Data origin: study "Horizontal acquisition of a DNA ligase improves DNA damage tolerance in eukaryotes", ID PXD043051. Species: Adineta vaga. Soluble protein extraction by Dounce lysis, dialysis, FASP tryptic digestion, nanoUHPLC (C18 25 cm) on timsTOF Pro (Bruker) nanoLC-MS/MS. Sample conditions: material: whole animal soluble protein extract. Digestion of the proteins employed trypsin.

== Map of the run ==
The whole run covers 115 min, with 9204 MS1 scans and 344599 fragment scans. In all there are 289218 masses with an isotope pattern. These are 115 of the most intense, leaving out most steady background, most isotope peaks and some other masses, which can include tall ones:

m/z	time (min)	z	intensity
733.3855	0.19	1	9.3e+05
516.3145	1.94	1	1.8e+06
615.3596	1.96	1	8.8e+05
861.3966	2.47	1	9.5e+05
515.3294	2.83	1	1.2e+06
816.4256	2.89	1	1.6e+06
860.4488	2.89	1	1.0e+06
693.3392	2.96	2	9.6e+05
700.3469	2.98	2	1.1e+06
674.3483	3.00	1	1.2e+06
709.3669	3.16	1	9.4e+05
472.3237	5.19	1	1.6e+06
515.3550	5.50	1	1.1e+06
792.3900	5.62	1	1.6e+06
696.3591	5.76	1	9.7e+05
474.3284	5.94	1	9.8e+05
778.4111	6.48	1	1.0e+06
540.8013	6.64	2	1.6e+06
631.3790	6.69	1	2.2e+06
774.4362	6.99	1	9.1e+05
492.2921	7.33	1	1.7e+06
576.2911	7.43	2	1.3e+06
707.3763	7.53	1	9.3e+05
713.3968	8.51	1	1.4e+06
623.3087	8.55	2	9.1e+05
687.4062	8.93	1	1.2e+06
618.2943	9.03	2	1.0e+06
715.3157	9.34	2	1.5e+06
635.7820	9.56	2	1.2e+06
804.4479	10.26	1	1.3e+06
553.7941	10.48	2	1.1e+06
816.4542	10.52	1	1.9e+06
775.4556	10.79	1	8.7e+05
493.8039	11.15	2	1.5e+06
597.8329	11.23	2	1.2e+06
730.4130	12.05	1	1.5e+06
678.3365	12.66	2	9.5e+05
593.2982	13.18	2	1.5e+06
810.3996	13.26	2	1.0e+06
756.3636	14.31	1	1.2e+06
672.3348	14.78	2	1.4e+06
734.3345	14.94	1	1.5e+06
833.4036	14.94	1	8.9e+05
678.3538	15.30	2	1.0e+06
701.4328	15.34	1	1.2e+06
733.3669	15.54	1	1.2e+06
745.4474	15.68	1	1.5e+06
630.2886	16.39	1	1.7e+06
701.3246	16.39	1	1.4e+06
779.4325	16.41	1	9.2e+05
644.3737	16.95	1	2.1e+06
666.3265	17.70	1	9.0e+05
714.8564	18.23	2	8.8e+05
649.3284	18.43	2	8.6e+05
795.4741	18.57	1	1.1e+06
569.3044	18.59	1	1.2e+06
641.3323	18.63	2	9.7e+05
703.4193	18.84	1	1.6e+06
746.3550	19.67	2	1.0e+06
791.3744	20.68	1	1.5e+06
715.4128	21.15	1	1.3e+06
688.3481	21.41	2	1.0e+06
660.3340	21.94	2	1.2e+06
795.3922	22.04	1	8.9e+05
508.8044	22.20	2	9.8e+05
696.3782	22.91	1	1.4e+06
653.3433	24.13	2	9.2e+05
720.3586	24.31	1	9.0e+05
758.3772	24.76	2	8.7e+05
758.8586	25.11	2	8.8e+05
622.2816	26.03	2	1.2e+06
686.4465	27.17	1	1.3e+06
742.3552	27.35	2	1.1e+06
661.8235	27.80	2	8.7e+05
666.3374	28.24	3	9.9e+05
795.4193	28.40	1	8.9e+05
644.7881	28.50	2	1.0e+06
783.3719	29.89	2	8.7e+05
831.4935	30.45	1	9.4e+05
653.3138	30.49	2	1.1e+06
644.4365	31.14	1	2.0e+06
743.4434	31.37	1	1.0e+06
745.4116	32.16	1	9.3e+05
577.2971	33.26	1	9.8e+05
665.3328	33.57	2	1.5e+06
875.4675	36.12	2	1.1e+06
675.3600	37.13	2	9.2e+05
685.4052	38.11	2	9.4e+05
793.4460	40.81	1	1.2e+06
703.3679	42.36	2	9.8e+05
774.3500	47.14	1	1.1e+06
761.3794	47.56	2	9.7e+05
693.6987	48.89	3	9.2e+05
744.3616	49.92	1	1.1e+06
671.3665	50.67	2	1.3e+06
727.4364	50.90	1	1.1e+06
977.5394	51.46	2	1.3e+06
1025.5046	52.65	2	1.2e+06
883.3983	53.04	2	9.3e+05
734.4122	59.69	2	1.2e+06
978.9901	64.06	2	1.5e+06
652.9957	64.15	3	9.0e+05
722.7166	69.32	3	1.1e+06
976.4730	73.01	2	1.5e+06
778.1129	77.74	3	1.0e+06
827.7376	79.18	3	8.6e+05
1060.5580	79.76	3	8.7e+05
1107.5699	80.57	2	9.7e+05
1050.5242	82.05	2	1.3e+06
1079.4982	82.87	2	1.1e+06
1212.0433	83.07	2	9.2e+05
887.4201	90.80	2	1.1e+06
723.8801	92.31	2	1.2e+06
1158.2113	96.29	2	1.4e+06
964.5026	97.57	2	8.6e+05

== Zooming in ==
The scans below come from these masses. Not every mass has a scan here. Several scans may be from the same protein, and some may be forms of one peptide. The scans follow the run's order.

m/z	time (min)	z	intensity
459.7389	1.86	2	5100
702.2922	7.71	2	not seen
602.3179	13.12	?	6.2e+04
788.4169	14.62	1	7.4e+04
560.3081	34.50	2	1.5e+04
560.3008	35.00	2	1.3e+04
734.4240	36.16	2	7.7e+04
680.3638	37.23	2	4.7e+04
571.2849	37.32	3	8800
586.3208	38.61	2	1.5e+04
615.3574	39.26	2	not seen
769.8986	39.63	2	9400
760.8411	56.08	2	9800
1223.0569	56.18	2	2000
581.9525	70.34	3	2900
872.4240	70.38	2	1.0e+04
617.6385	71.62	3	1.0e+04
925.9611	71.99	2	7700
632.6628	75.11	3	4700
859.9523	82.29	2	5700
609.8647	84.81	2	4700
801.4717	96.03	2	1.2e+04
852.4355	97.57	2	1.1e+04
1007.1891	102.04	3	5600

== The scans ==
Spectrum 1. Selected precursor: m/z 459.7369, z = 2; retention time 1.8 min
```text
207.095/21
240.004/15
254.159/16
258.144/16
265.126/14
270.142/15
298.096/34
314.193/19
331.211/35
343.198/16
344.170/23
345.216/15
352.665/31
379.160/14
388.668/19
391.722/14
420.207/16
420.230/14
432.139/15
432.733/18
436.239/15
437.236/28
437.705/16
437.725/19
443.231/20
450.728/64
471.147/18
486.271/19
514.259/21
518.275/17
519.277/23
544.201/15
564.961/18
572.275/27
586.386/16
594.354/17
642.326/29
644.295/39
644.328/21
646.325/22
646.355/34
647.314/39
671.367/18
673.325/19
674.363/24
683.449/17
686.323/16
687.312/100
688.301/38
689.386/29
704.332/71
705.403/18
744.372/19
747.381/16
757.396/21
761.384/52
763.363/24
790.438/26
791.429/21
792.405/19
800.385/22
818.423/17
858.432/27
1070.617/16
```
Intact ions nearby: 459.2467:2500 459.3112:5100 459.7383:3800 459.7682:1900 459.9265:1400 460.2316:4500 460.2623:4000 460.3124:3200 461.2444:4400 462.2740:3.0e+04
Match: unidentified

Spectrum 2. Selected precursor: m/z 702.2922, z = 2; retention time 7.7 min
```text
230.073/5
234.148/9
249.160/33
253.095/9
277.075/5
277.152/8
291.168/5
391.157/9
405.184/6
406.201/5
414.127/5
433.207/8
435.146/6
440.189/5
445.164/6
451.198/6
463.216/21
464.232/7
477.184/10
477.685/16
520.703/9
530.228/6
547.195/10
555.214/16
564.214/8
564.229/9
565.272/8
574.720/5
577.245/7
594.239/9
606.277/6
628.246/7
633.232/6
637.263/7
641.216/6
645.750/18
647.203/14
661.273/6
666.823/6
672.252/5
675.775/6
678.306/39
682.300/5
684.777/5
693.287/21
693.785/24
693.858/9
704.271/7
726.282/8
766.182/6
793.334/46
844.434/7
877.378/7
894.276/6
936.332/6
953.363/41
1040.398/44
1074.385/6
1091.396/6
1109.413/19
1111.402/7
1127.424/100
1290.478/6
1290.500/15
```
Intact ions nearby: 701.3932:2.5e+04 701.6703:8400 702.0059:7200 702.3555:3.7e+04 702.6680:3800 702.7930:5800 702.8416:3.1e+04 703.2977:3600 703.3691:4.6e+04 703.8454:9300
Match: LYSSC(+57.02)DNTNDSK
How sure: very high, 99%
From: Enoyl reductase (ER) domain-containing protein (IZO911_LOCUS2239, A0A813MPS0, Adineta steineri)
Ion assignments:
| m/z | ion |
|---|---|
| 234.148 | y2 |
| 249.160 | a2 |
| 277.152 | b2 |
| 433.207 | b4-H2O |
| 463.216 | y4 |
| 477.184 | y8++ |
| 520.703 | y9++ |
| 555.214 | y10-H2O++ |
| 564.214 | y10++ |
| 645.750 | y11++ |
| 661.273 | y6-NH3 |
| 678.306 | y6 |
| 693.287 | prec-H2O++ |
| 693.785 | prec-NH3++ |
| 726.282 | b6 |
| 793.334 | y7 |
| 936.332 | y8-NH3 |
| 953.363 | y8 |
| 1040.398 | y9 |
| 1109.413 | y10-H2O |
| 1127.424 | y10 |
| 1290.500 | y11 |

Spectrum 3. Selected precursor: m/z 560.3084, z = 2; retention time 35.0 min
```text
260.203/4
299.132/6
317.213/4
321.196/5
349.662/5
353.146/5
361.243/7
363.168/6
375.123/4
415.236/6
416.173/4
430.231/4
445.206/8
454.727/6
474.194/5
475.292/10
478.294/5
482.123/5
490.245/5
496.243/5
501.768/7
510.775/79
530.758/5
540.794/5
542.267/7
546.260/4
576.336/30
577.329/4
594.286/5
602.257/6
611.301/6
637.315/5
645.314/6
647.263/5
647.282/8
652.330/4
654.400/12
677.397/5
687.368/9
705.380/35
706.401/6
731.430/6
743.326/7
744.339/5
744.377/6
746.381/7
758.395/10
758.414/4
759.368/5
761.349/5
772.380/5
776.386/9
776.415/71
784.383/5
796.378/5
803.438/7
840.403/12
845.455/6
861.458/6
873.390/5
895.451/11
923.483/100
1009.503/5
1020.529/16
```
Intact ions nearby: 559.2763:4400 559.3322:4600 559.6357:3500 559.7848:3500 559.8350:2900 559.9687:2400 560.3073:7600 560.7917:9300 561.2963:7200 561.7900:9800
Match: not identified

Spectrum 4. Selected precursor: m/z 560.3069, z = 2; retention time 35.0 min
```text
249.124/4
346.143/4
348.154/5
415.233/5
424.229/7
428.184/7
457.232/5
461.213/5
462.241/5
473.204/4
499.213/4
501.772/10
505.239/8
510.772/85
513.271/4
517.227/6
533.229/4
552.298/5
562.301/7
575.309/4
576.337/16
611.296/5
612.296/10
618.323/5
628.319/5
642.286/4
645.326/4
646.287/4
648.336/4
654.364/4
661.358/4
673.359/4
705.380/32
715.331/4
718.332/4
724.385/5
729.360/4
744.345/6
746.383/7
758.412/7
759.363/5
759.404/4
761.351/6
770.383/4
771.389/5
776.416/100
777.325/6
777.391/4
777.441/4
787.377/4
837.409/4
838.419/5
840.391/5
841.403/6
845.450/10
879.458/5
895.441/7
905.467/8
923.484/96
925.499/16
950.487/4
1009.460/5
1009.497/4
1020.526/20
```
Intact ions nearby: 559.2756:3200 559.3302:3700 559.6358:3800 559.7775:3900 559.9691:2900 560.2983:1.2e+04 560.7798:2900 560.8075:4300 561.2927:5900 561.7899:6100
Match: unknown

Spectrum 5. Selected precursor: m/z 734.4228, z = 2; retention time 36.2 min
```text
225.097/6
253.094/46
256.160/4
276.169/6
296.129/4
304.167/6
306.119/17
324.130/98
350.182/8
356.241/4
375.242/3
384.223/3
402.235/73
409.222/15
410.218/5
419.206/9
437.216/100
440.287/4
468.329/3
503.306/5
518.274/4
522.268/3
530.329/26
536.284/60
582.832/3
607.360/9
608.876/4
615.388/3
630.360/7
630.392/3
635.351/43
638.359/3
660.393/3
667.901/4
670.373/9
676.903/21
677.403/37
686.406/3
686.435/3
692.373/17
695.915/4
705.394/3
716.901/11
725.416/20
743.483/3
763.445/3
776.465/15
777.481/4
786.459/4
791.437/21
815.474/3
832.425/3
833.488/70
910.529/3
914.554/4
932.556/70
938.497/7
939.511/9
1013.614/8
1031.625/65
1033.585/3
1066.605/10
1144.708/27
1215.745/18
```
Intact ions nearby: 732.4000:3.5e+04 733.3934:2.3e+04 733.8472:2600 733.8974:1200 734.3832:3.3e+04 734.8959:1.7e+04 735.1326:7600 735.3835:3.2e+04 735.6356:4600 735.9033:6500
Match: no peptide assigned

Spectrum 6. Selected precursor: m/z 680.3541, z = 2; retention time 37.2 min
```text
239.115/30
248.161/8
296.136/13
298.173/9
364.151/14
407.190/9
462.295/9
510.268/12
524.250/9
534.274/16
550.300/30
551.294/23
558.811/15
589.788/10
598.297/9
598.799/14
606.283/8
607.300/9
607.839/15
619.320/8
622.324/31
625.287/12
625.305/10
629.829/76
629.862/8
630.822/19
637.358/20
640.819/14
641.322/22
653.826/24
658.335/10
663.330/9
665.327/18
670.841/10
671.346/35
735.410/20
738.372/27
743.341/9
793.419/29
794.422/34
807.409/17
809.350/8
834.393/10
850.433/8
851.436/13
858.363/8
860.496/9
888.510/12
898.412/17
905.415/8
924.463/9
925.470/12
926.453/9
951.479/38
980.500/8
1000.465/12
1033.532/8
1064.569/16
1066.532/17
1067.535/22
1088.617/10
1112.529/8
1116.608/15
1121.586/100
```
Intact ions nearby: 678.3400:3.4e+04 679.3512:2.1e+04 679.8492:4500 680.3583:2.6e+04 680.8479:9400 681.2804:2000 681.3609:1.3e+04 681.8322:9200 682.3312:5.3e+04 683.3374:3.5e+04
Match: THGLTDIC(+57.02)TLTK
How sure: moderate, 65%
Next best: THGLTDIC(+57.02)TITK (very low, 30%)
The I/L forms fit the peaks equally well.
From: lysophospholipase (XAT740_LOCUS17543, A0A814MZG0, Adineta ricciae)
Ion assignments (first sequence):
| m/z | ion |
|---|---|
| 239.115 | b2 |
| 248.161 | y2 |
| 296.136 | b3 |
| 462.295 | y4 |
| 510.268 | b5 |
| 598.297 | b11-H2O++ |
| 607.300 | b11++ |
| 622.324 | y5 |
| 629.829 | y11++ |
| 671.346 | prec-H2O++ |
| 735.410 | y6 |
| 850.433 | y7 |
| 898.412 | b8 |
| 951.479 | y8 |
| 1064.569 | y9 |
| 1121.586 | y10 |

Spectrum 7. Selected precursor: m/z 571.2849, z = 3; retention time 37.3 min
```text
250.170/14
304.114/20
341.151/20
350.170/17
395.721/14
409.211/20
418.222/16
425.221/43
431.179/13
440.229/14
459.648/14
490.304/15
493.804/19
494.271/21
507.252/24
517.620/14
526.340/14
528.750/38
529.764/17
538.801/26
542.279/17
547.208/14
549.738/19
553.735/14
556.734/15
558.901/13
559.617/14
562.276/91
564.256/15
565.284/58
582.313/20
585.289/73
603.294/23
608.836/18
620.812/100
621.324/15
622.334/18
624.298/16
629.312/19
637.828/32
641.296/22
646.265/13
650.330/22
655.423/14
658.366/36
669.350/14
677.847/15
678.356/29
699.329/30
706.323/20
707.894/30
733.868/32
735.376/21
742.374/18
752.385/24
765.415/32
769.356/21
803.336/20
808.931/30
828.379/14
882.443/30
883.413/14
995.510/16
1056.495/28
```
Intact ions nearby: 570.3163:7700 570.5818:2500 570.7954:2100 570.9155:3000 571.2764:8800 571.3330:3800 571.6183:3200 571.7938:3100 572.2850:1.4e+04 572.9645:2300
Match: QTELAIDLEHHSYR
How sure: very high, 99%
From: Exosome complex component 10 homolog (EDS130_LOCUS9034, A0A813YKW1, Adineta ricciae)
Ion assignments:
| m/z | ion |
|---|---|
| 341.151 | b3-H2O |
| 350.170 | y5++ |
| 425.221 | y3 |
| 528.750 | y8++ |
| 562.276 | y4 |
| 565.284 | prec-H2O+++ |
| 585.289 | y9++ |
| 620.812 | y10++ |
| 699.329 | y5 |
| 769.356 | b13++ |
| 828.379 | y6 |
| 995.510 | b9-H2O |
| 1056.495 | y8 |

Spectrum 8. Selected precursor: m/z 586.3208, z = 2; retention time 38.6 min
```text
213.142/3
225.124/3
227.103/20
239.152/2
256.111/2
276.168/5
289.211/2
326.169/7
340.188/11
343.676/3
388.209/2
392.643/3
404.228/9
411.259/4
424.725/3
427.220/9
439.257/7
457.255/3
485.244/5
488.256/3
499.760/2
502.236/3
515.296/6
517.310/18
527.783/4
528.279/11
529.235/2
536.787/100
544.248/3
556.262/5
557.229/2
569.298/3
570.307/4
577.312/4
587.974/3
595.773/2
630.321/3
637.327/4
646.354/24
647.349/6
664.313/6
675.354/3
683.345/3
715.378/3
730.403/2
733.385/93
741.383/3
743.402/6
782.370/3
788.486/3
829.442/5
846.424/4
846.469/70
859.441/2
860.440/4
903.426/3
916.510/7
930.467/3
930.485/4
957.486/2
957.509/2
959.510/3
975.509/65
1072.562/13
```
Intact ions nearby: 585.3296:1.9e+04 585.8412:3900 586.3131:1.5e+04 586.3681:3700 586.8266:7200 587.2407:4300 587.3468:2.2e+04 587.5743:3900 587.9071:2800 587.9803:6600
Match: VPELSEIQTR
How sure: very high, 99%
From: lysophospholipase (XAT740_LOCUS17543, A0A814MZG0, Adineta ricciae)
Ion assignments:
| m/z | ion |
|---|---|
| 227.103 | int(PE) |
| 276.168 | y2 |
| 326.169 | b3 |
| 340.188 | int(PEL) |
| 404.228 | y3 |
| 411.259 | a4 |
| 427.220 | int(PELS) |
| 439.257 | b4 |
| 488.256 | y8++ |
| 517.310 | y4 |
| 527.783 | y9-H2O++ |
| 528.279 | y9-NH3++ |
| 536.787 | y9++ |
| 556.262 | int(PELSE) |
| 577.312 | prec-H2O++ |
| 637.327 | b6-H2O |
| 646.354 | y5 |
| 715.378 | y6-H2O |
| 733.385 | y6 |
| 829.442 | y7-NH3 |
| 846.469 | y7 |
| 957.509 | y8-H2O |
| 975.509 | y8 |
| 1072.562 | y9 |

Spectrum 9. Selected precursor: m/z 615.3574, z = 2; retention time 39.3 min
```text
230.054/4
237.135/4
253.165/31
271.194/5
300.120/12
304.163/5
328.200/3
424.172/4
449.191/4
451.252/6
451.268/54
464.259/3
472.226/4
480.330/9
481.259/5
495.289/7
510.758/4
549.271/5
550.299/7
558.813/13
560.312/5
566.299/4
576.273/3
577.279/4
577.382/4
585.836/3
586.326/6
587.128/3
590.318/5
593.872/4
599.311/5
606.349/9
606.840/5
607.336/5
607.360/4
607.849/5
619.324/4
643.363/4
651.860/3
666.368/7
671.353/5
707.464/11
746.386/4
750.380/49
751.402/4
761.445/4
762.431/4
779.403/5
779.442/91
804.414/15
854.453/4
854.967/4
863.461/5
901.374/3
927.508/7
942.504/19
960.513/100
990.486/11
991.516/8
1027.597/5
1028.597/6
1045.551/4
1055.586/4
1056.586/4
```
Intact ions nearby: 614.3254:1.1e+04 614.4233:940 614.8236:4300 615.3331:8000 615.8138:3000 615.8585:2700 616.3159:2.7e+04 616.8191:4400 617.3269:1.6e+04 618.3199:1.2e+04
Match: IRPLPSDYIR
How sure: very high, 99%
From: Exosome complex component 10 homolog (EDS130_LOCUS9034, A0A813YKW1, Adineta ricciae)
Ion assignments:
| m/z | ion |
|---|---|
| 253.165 | b2-NH3 |
| 300.120 | int(PSD) |
| 451.268 | y3 |
| 480.330 | b4 |
| 549.271 | y4-NH3 |
| 550.299 | y9-NH3++ |
| 558.813 | y9++ |
| 566.299 | y4 |
| 577.382 | b5 |
| 606.349 | prec-H2O++ |
| 606.840 | prec-NH3++ |
| 607.336 | prec-NH3++ isotope |
| 750.380 | y6 |
| 779.442 | b7 |
| 863.461 | y7 |
| 942.504 | b8 |
| 960.513 | y8 |
| 1027.597 | a9 |
| 1028.597 | a9 isotope |
| 1055.586 | b9 |
| 1056.586 | b9 isotope |

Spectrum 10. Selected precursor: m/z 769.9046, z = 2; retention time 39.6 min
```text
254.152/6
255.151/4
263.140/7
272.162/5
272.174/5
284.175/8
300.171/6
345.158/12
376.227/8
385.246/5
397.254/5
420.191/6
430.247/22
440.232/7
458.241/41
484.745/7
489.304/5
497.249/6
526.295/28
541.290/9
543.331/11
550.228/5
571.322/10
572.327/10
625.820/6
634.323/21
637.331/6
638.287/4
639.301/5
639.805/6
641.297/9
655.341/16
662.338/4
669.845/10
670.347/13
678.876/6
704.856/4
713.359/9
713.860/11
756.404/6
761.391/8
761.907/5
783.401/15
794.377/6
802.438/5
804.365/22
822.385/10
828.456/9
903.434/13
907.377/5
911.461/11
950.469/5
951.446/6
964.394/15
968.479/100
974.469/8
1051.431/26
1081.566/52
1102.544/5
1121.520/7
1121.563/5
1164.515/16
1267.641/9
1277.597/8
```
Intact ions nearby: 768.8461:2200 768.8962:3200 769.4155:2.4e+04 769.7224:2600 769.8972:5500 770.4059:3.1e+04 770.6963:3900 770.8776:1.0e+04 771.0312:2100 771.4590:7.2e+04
Match: LSAWLGQQEELHK
How sure: very high, 99%
From: lysophospholipase (XAT740_LOCUS17543, A0A814MZG0, Adineta ricciae)
Ion assignments:
| m/z | ion |
|---|---|
| 254.152 | b3-H2O |
| 272.162 | b3 |
| 272.174 | int(WL-CO) |
| 284.175 | y2 |
| 300.171 | int(WL) |
| 345.158 | int(SAW) |
| 397.254 | y3 |
| 430.247 | a4 |
| 440.232 | b4-H2O |
| 458.241 | b4 |
| 484.745 | y8++ |
| 526.295 | y4 |
| 541.290 | y9++ |
| 543.331 | a5 |
| 571.322 | b5 |
| 625.820 | y10-NH3++ |
| 634.323 | y10++ |
| 637.331 | y5-H2O |
| 655.341 | y5 |
| 669.845 | y11++ |
| 670.347 | y11++ isotope |
| 704.856 | y12-NH3++ |
| 713.359 | y12++ |
| 713.860 | y12++ isotope |
| 756.404 | b7 |
| 761.391 | prec-NH3++ |
| 783.401 | y6 |
| 911.461 | y7 |
| 950.469 | y8-H2O |
| 951.446 | y8-NH3 |
| 968.479 | y8 |
| 1081.566 | y9 |
| 1267.641 | y10 |

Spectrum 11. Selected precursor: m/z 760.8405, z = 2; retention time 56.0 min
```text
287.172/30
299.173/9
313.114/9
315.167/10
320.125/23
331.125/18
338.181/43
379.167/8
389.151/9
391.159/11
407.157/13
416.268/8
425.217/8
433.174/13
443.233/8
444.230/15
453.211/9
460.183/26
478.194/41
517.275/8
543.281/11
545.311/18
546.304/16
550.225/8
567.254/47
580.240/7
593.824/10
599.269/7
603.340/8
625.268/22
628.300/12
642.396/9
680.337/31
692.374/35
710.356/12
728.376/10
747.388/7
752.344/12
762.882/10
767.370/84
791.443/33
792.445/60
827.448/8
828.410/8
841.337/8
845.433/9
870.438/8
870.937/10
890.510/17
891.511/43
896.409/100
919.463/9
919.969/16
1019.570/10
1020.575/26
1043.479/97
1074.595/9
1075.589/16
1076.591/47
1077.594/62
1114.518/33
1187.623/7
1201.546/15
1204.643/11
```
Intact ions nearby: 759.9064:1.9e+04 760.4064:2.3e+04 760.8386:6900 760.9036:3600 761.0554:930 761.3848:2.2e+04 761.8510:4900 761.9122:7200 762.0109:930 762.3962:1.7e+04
Match: FGDSAFESINDYR
How sure: very high, 99%
From: lysophospholipase (XAT740_LOCUS17543, A0A814MZG0, Adineta ricciae)
Ion assignments:
| m/z | ion |
|---|---|
| 320.125 | b3 |
| 331.125 | int(GDSA) |
| 338.181 | y2 |
| 407.157 | b4 |
| 453.211 | y3 |
| 460.183 | b5-H2O |
| 478.194 | b5 |
| 550.225 | y4-NH3 |
| 567.254 | y4 |
| 625.268 | b6 |
| 680.337 | y5 |
| 767.370 | y6 |
| 841.337 | b8 |
| 896.409 | y7 |
| 1043.479 | y8 |
| 1114.518 | y9 |
| 1201.546 | y10 |
Likely interfering peptide: SGGLQGQVVFEQLR, 2+, precursor 759.41. Ions: b4 315.167, y5 692.374, y6 791.443, y7 890.510, y9 1075.589

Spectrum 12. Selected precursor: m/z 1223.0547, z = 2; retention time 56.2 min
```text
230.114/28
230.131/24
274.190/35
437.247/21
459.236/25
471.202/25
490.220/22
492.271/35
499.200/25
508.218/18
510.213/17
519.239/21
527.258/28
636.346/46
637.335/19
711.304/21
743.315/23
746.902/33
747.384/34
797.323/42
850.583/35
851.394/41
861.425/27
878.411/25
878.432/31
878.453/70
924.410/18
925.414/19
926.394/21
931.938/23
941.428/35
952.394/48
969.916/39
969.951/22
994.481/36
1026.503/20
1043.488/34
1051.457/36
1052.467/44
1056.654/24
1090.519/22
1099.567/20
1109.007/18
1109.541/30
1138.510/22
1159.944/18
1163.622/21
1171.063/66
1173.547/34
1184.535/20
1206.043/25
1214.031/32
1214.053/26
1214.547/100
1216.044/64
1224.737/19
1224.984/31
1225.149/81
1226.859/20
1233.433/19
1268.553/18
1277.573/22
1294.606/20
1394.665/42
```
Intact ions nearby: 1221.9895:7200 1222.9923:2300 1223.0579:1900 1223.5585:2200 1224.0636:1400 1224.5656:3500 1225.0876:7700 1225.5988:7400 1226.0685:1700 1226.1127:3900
Match: TAGMFGYSHVTGGWDGGQAQYVR
How sure: high, 90%
From: Enoyl reductase (ER) domain-containing protein (IZO911_LOCUS2239, A0A813MPS0, Adineta steineri)
Ion assignments:
| m/z | ion |
|---|---|
| 230.114 | b3 |
| 274.190 | y2 |
| 437.247 | y3 |
| 490.220 | b5-H2O |
| 499.200 | int(MFGY) |
| 508.218 | b5 |
| 636.346 | y5 |
| 747.384 | y6-NH3 |
| 797.323 | b8-H2O |
| 861.425 | y8-NH3 |
| 878.453 | y8 |
| 931.938 | y17-H2O++ |
| 952.394 | b9 |
| 1051.457 | b10 |
| 1052.467 | b10 isotope |
| 1214.053 | prec-H2O++ |
| 1214.547 | prec-NH3++ |
| 1394.665 | y13 |

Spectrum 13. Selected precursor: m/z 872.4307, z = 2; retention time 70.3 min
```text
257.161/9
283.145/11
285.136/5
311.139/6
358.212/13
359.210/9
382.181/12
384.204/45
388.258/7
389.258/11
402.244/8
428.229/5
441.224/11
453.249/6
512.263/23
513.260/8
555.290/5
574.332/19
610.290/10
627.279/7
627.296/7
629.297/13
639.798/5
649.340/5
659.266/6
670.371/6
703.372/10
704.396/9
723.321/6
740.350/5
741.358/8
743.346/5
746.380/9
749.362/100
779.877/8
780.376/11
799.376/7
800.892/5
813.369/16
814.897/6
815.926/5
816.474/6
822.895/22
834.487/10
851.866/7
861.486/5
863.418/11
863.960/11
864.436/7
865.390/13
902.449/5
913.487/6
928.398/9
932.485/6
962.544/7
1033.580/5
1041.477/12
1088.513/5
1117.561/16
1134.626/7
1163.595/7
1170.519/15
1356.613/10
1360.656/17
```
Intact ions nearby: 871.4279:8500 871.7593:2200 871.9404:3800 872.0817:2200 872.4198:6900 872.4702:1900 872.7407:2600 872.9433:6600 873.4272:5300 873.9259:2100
Match: VFHGADWDIEWLQK
How sure: very high, 99%
From: Exosome complex component 10 homolog (EDS130_LOCUS9034, A0A813YKW1, Adineta ricciae)
Ion assignments:
| m/z | ion |
|---|---|
| 257.161 | y2-H2O |
| 285.136 | int(FH) |
| 384.204 | b3 |
| 388.258 | y3 |
| 428.229 | int(WLQ) |
| 441.224 | b4 |
| 512.263 | b5 |
| 574.332 | y4 |
| 627.296 | b6 |
| 703.372 | y5 |
| 740.350 | y12-H2O++ |
| 749.362 | y12++ |
| 799.376 | b13++ |
| 813.369 | b7 |
| 816.474 | y6 |
| 822.895 | y13++ |
| 863.418 | prec-H2O++ |
| 913.487 | y7-H2O |
| 928.398 | b8 |
| 1041.477 | b9 |
| 1117.561 | y8 |
| 1170.519 | b10 |
| 1356.613 | b11 |
| 1360.656 | y11 |

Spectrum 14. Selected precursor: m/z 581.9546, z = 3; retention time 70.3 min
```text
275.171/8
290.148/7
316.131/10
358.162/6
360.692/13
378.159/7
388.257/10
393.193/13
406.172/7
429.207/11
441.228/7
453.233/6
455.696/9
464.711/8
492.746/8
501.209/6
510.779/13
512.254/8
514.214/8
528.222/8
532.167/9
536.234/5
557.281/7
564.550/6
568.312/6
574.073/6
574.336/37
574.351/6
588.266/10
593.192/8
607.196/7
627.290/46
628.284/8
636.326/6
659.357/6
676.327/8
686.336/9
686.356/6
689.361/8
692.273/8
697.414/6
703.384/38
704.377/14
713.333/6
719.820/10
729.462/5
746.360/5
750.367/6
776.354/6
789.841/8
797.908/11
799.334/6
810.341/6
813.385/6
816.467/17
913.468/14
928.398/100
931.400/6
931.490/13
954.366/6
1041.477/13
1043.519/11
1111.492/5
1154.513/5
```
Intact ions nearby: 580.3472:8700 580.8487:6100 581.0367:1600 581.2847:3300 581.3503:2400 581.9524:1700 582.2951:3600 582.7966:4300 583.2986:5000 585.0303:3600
Same neutral mass as scan 13, at another charge and at about the same time. Shared peaks include scan 13's b5, b6, b8, b9, y3, y4, y5 and y6.
Match: VFHGADWDIEWLQK
How sure: very high, 99%
From: Exosome complex component 10 homolog (EDS130_LOCUS9034, A0A813YKW1, Adineta ricciae)
Ion assignments:
| m/z | ion |
|---|---|
| 275.171 | y2 |
| 316.131 | int(EW) |
| 358.162 | int(DIE) |
| 388.257 | y3 |
| 441.228 | b4 |
| 455.696 | b8-H2O++ |
| 512.254 | b5 |
| 574.336 | y4 |
| 627.290 | b6 |
| 686.356 | y5-NH3 |
| 703.384 | y5 |
| 816.467 | y6 |
| 913.468 | y7-H2O |
| 928.398 | b8 |
| 931.490 | y7 |
| 1041.477 | b9 |

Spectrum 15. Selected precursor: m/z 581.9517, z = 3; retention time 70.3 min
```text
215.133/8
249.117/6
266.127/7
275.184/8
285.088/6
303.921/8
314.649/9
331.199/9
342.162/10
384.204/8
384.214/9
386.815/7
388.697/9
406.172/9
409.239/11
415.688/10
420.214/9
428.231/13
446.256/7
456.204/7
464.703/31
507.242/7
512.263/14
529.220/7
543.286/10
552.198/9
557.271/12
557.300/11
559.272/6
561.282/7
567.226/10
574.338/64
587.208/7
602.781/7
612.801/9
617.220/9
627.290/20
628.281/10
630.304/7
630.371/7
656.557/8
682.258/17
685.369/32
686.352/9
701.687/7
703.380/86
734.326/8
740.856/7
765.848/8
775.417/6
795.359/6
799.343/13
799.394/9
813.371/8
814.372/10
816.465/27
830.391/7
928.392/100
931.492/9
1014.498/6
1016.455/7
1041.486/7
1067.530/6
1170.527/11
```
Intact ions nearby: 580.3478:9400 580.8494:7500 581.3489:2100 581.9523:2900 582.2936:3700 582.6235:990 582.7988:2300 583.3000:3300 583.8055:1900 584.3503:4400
Same precursor as scan 14 and at about the same time. Recurring here: scan 14's b5, b6, b8, b9, y4, y5, y6 and y7.
Match: VFHGADWDIEWLQK
How sure: very high, 99%
From: Exosome complex component 10 homolog (EDS130_LOCUS9034, A0A813YKW1, Adineta ricciae)
Ion assignments:
| m/z | ion |
|---|---|
| 266.127 | int(HGA) |
| 384.204 | b3 |
| 428.231 | int(WLQ) |
| 464.703 | b8++ |
| 512.263 | b5 |
| 557.271 | int(EWLQ) |
| 574.338 | y4 |
| 627.290 | b6 |
| 685.369 | y5-H2O |
| 686.352 | y5-NH3 |
| 703.380 | y5 |
| 740.856 | y12-NH3++ |
| 795.359 | b7-H2O |
| 813.371 | b7 |
| 816.465 | y6 |
| 928.392 | b8 |
| 931.492 | y7 |
| 1041.486 | b9 |
| 1170.527 | b10 |

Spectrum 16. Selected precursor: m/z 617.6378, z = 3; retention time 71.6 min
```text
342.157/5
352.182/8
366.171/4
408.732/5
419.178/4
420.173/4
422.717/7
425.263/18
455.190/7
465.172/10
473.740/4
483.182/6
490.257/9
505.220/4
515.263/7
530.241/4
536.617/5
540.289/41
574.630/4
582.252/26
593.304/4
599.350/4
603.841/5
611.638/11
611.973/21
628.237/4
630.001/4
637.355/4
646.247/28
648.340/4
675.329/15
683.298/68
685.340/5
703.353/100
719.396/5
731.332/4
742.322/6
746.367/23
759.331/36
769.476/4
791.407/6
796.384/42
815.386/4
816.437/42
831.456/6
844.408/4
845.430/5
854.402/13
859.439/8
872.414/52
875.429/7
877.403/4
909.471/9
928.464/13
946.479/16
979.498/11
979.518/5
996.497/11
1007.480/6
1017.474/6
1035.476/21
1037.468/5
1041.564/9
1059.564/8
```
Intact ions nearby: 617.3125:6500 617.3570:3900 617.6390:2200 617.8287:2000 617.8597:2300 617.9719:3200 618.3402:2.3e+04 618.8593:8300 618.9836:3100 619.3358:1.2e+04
Match: EDTHYLLYIYDHLR
How sure: very high, 99%
From: Exosome complex component 10 homolog (EDS130_LOCUS9034, A0A813YKW1, Adineta ricciae)
Ion assignments:
| m/z | ion |
|---|---|
| 352.182 | y5++ |
| 425.263 | y3 |
| 455.190 | a4 |
| 465.172 | b4-H2O |
| 483.182 | b4 |
| 490.257 | y7++ |
| 515.263 | int(THYL) |
| 540.289 | y4 |
| 574.630 | y13+++ |
| 611.638 | prec-H2O+++ |
| 611.973 | prec-H2O+++ isotope |
| 628.237 | b5-H2O |
| 646.247 | b5 |
| 685.340 | y5-H2O |
| 703.353 | y5 |
| 731.332 | a6 |
| 759.331 | b6 |
| 816.437 | y6 |
| 854.402 | b7-H2O |
| 872.414 | b7 |
| 979.498 | y7 |
| 1007.480 | a8 |
| 1017.474 | b8-H2O |
| 1035.476 | b8 |

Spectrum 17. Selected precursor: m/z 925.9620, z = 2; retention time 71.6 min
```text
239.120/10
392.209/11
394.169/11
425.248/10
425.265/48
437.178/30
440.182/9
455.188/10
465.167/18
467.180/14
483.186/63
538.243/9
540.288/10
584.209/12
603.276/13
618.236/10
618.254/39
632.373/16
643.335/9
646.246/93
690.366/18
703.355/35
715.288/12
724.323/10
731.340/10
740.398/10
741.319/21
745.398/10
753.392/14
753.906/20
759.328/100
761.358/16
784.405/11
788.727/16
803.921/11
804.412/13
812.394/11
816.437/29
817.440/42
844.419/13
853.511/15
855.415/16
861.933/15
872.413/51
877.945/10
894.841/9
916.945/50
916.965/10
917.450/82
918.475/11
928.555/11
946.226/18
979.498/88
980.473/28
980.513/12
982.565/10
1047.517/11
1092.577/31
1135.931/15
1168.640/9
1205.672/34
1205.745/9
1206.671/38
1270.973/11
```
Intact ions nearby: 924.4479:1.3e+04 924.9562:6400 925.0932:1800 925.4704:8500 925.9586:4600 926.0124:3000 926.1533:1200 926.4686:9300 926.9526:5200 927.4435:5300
Same neutral mass as scan 16, in a different charge state and at about the same time. Recurring here: scan 16's b5, b6, b7, y3, y4, y5, y6 and y7.
Match: EDTHYLLYIYDHLR
How sure: very high, 99%
From: Exosome complex component 10 homolog (EDS130_LOCUS9034, A0A813YKW1, Adineta ricciae)
Ion assignments:
| m/z | ion |
|---|---|
| 425.265 | y3 |
| 455.188 | a4 |
| 465.167 | b4-H2O |
| 483.186 | b4 |
| 540.288 | y4 |
| 618.254 | a5 |
| 646.246 | b5 |
| 703.355 | y5 |
| 741.319 | b6-H2O |
| 753.392 | y11++ |
| 759.328 | b6 |
| 803.921 | y12++ |
| 816.437 | y6 |
| 844.419 | a7 |
| 872.413 | b7 |
| 916.945 | prec-H2O++ |
| 917.450 | prec-NH3++ |
| 979.498 | y7 |
| 1092.577 | y8 |
| 1205.672 | y9 |
| 1206.671 | y9 isotope |

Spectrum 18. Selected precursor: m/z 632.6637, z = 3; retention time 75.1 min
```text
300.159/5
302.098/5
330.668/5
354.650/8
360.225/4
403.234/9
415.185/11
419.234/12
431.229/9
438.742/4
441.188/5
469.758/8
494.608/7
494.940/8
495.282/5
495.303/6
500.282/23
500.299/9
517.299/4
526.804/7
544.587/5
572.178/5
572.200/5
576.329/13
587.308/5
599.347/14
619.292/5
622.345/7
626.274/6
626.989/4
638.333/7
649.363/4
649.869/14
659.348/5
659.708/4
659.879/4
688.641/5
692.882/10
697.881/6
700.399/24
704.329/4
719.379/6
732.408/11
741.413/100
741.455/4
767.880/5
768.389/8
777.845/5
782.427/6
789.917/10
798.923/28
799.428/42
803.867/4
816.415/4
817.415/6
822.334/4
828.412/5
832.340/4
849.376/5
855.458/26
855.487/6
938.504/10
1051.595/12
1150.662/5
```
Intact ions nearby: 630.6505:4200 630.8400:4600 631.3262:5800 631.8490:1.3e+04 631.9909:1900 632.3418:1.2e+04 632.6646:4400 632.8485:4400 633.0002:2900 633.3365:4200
Match: none found

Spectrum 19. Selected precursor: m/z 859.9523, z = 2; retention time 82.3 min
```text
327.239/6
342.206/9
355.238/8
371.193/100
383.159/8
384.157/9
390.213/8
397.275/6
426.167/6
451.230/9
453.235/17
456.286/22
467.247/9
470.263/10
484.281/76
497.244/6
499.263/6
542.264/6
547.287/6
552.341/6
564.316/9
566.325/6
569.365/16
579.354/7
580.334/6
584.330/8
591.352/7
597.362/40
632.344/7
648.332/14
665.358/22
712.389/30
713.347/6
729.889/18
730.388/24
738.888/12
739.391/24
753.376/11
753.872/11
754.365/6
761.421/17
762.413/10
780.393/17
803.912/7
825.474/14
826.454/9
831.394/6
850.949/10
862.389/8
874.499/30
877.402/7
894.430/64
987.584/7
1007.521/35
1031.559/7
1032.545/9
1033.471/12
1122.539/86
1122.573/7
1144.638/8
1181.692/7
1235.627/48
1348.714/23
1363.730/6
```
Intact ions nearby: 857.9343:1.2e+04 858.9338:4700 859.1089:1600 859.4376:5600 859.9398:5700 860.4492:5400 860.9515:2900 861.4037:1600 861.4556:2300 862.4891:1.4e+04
Match: LEQLIDINDTLFER
How sure: very high, 99%
From: a variant or close relative of Exosome complex component 10 homolog (EDS130_LOCUS9034, A0A813YKW1, Adineta ricciae)
Ion assignments:
| m/z | ion |
|---|---|
| 342.206 | int(LID) |
| 371.193 | b3 |
| 451.230 | y3 |
| 456.286 | a4 |
| 467.247 | b4-NH3 |
| 470.263 | int(QLID) |
| 484.281 | b4 |
| 547.287 | y4-NH3 |
| 564.316 | y4 |
| 569.365 | a5 |
| 579.354 | b5-H2O |
| 580.334 | b5-NH3 |
| 597.362 | b5 |
| 648.332 | y5-NH3 |
| 665.358 | y5 |
| 712.389 | b6 |
| 729.889 | y12-H2O++ |
| 730.388 | y12-H2O++ isotope |
| 738.888 | y12++ |
| 780.393 | y6 |
| 825.474 | b7 |
| 850.949 | prec-H2O++ |
| 877.402 | y7-NH3 |
| 894.430 | y7 |
| 1007.521 | y8 |
| 1122.539 | y9 |
| 1235.627 | y10 |
| 1348.714 | y11 |

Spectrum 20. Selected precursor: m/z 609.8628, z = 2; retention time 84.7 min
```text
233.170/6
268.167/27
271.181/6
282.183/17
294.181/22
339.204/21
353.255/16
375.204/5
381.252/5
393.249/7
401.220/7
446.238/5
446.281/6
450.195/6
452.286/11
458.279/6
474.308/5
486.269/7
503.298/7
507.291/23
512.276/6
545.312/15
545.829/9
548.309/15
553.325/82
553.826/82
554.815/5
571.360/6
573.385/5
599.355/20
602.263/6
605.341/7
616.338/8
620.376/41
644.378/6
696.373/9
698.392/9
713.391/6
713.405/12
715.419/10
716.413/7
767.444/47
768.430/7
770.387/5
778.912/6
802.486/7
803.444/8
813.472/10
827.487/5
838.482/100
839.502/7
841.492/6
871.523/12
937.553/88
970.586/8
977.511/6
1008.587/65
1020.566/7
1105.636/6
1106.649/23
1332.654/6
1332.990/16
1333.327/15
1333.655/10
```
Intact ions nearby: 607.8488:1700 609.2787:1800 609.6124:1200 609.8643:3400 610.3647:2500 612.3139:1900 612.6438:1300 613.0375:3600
Match: LPAVAFLNVFK
How sure: very high, 99%
From: lysophospholipase (XAT740_LOCUS17543, A0A814MZG0, Adineta ricciae)
Ion assignments:
| m/z | ion |
|---|---|
| 268.167 | int(PAV) |
| 282.183 | b3 |
| 294.181 | y2 |
| 339.204 | int(PAVA) |
| 353.255 | a4 |
| 375.204 | int(FLN) |
| 381.252 | b4 |
| 393.249 | y3 |
| 446.238 | int(AFLN) |
| 452.286 | b5 |
| 486.269 | int(PAVAF) |
| 507.291 | y4 |
| 553.325 | y10++ |
| 553.826 | y10++ isotope |
| 571.360 | a6 |
| 599.355 | b6 |
| 620.376 | y5 |
| 767.444 | y6 |
| 838.482 | y7 |
| 937.553 | y8 |
| 1008.587 | y9 |
| 1105.636 | y10 |

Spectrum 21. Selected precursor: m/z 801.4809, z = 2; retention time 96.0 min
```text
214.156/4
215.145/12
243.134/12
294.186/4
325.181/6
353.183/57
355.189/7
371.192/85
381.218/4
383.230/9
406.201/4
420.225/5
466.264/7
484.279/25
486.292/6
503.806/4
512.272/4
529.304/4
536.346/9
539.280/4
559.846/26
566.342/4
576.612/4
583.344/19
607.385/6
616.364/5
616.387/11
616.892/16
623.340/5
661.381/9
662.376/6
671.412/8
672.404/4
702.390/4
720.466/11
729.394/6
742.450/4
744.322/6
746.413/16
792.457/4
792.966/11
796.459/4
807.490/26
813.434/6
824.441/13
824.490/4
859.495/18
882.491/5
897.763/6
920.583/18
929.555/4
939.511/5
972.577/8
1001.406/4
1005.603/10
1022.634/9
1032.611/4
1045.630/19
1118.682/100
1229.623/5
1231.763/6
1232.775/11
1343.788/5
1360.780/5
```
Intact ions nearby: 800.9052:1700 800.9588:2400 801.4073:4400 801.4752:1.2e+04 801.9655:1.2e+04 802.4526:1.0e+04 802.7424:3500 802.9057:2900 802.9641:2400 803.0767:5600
Match: ELQLPTLSLAYLLK
How sure: very high, 99%
From: Exosome complex component 10 homolog (EDS130_LOCUS9034, A0A813YKW1, Adineta ricciae)
Ion assignments:
| m/z | ion |
|---|---|
| 243.134 | b2 |
| 353.183 | b3-H2O |
| 371.192 | b3 |
| 466.264 | b4-H2O |
| 484.279 | b4 |
| 536.346 | y4 |
| 559.846 | y10++ |
| 583.344 | int(PTLSLA) |
| 607.385 | y5 |
| 616.387 | y11++ |
| 616.892 | y11++ isotope |
| 671.412 | y12-H2O++ |
| 720.466 | y6 |
| 792.966 | prec-NH3++ |
| 807.490 | y7 |
| 882.491 | b8 |
| 920.583 | y8 |
| 1118.682 | y10 |
| 1231.763 | y11 |

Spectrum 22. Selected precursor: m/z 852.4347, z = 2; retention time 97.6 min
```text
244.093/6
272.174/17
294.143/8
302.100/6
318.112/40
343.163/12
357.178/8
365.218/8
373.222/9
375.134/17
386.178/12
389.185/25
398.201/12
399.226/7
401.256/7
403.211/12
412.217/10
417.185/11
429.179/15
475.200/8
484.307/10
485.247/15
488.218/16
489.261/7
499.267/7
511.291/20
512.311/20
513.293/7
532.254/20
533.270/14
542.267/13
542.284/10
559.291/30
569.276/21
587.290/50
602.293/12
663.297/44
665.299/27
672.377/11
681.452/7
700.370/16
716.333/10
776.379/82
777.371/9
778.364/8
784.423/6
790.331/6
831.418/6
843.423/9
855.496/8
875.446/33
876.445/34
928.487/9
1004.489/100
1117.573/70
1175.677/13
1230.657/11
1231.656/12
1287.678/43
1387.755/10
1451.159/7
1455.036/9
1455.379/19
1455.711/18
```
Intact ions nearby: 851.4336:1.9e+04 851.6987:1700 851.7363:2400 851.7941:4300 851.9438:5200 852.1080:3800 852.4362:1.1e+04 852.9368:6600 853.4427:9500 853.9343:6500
Match: GEMVGLIEVLMEMPR
How sure: very high, 99%
From: lysophospholipase (XAT740_LOCUS17543, A0A814MZG0, Adineta ricciae)
Ion assignments:
| m/z | ion |
|---|---|
| 272.174 | y2 |
| 318.112 | b3 |
| 403.211 | y3 |
| 532.254 | y4 |
| 559.291 | y9++ |
| 569.276 | b6-H2O |
| 587.290 | b6 |
| 663.297 | y5 |
| 672.377 | a7 |
| 700.370 | b7 |
| 776.379 | y6 |
| 843.423 | prec-H2O++ |
| 875.446 | y7 |
| 876.445 | y7 isotope |
| 928.487 | b9 |
| 1004.489 | y8 |
| 1117.573 | y9 |
| 1230.657 | y10 |
| 1231.656 | y10 isotope |
| 1287.678 | y11 |

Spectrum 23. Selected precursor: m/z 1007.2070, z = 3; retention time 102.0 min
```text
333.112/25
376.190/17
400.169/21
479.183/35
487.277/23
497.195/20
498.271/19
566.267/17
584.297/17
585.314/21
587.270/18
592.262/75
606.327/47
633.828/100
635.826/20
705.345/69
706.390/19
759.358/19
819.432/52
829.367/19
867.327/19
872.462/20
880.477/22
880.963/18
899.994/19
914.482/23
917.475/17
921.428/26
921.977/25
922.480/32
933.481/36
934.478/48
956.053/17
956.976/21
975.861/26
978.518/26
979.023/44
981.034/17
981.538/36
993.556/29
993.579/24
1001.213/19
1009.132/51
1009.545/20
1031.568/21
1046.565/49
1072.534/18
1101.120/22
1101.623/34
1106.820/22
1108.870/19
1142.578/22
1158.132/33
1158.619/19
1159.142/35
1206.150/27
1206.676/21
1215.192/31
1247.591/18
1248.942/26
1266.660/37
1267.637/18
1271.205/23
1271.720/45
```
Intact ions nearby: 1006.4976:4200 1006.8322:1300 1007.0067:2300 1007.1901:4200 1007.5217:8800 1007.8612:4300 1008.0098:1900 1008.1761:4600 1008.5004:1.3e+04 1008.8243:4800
Match: TEDFLVDTLLLRD(+14.02)DLSILNNVFTNPK
How sure: very low, 15%
Next best: TEDFLVDTLLLRDD(+14.02)LSILNNVFTNPK (very low, 15%); TEDFLVDTLLLR(+14.02)DDLSILNNVFTNPK (very low, 10%)
The doubt is over which residue is modified.
From: Exosome complex component 10 homolog (EDS130_LOCUS9034, A0A813YKW1, Adineta ricciae), if the peptide is right
Ion assignments (first sequence):
| m/z | ion |
|---|---|
| 376.190 | int(DFL) |
| 606.327 | y5 |
| 705.345 | b6 |
| 819.432 | y7 |
| 880.477 | y15++ |
| 921.428 | b8 |
| 921.977 | b16-H2O++ |
| 922.480 | b16-NH3++ |
| 933.481 | y8 |
| 978.518 | b17-H2O++ |
| 979.023 | b17-NH3++ |
| 993.556 | y17++ |
| 1001.213 | prec-H2O+++ |
| 1046.565 | y9 |

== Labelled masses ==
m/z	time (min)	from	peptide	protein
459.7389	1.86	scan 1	not assigned	-
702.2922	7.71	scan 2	LYSSC(+57.02)DNTNDSK	Enoyl reductase (ER) domain-containing protein (A0A813MPS0)
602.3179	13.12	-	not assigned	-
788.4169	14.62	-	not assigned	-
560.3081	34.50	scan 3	not assigned	-
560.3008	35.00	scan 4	not assigned	-
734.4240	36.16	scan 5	not assigned	-
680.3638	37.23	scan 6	THGLTDIC(+57.02)TLTK (I or L uncertain)	lysophospholipase (A0A814MZG0)
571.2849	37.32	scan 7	QTELAIDLEHHSYR	Exosome complex component 10 homolog (A0A813YKW1)
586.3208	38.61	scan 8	VPELSEIQTR	lysophospholipase (A0A814MZG0)
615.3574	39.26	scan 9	IRPLPSDYIR	Exosome complex component 10 homolog (A0A813YKW1)
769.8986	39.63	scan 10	LSAWLGQQEELHK	lysophospholipase (A0A814MZG0)
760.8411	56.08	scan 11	FGDSAFESINDYR	lysophospholipase (A0A814MZG0)
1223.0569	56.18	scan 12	TAGMFGYSHVTGGWDGGQAQYVR	Enoyl reductase (ER) domain-containing protein (A0A813MPS0)
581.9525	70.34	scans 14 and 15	VFHGADWDIEWLQK	Exosome complex component 10 homolog (A0A813YKW1)
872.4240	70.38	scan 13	VFHGADWDIEWLQK	Exosome complex component 10 homolog (A0A813YKW1)
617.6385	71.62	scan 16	EDTHYLLYIYDHLR	Exosome complex component 10 homolog (A0A813YKW1)
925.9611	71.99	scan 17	EDTHYLLYIYDHLR	Exosome complex component 10 homolog (A0A813YKW1)
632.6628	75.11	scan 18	not assigned	-
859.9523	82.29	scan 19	LEQLIDINDTLFER	a variant or close relative of Exosome complex component 10 homolog (A0A813YKW1)
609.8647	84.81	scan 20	LPAVAFLNVFK	lysophospholipase (A0A814MZG0)
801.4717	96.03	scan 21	ELQLPTLSLAYLLK	Exosome complex component 10 homolog (A0A813YKW1)
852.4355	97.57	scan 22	GEMVGLIEVLMEMPR	lysophospholipase (A0A814MZG0)
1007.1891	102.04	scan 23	TEDFLVDTLLLRD(+14.02)DLSILNNVFTNPK (only a guess)	Exosome complex component 10 homolog (A0A813YKW1), if the peptide is right

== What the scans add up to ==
- Scans 2 and 12: 2 peptides of Enoyl reductase (ER) domain-containing protein (IZO911_LOCUS2239, A0A813MPS0, Adineta steineri). These scans cover residues 127-138 and 148-170 of its 485 residues.
- Scans 6, 8, 10, 11, 20 and 22: 6 peptides of lysophospholipase (XAT740_LOCUS17543, A0A814MZG0, Adineta ricciae). These scans cover residues 246-256, 606-617, 703-717, 836-861 and 1242-1251 of its 1451 residues.
- Scans 7, 9, 13, 14, 15, 16, 17, 19 and 21: 6 peptides of Exosome complex component 10 homolog (EDS130_LOCUS9034, A0A813YKW1, Adineta ricciae) or of its close relatives. Scan 23 may belong here too.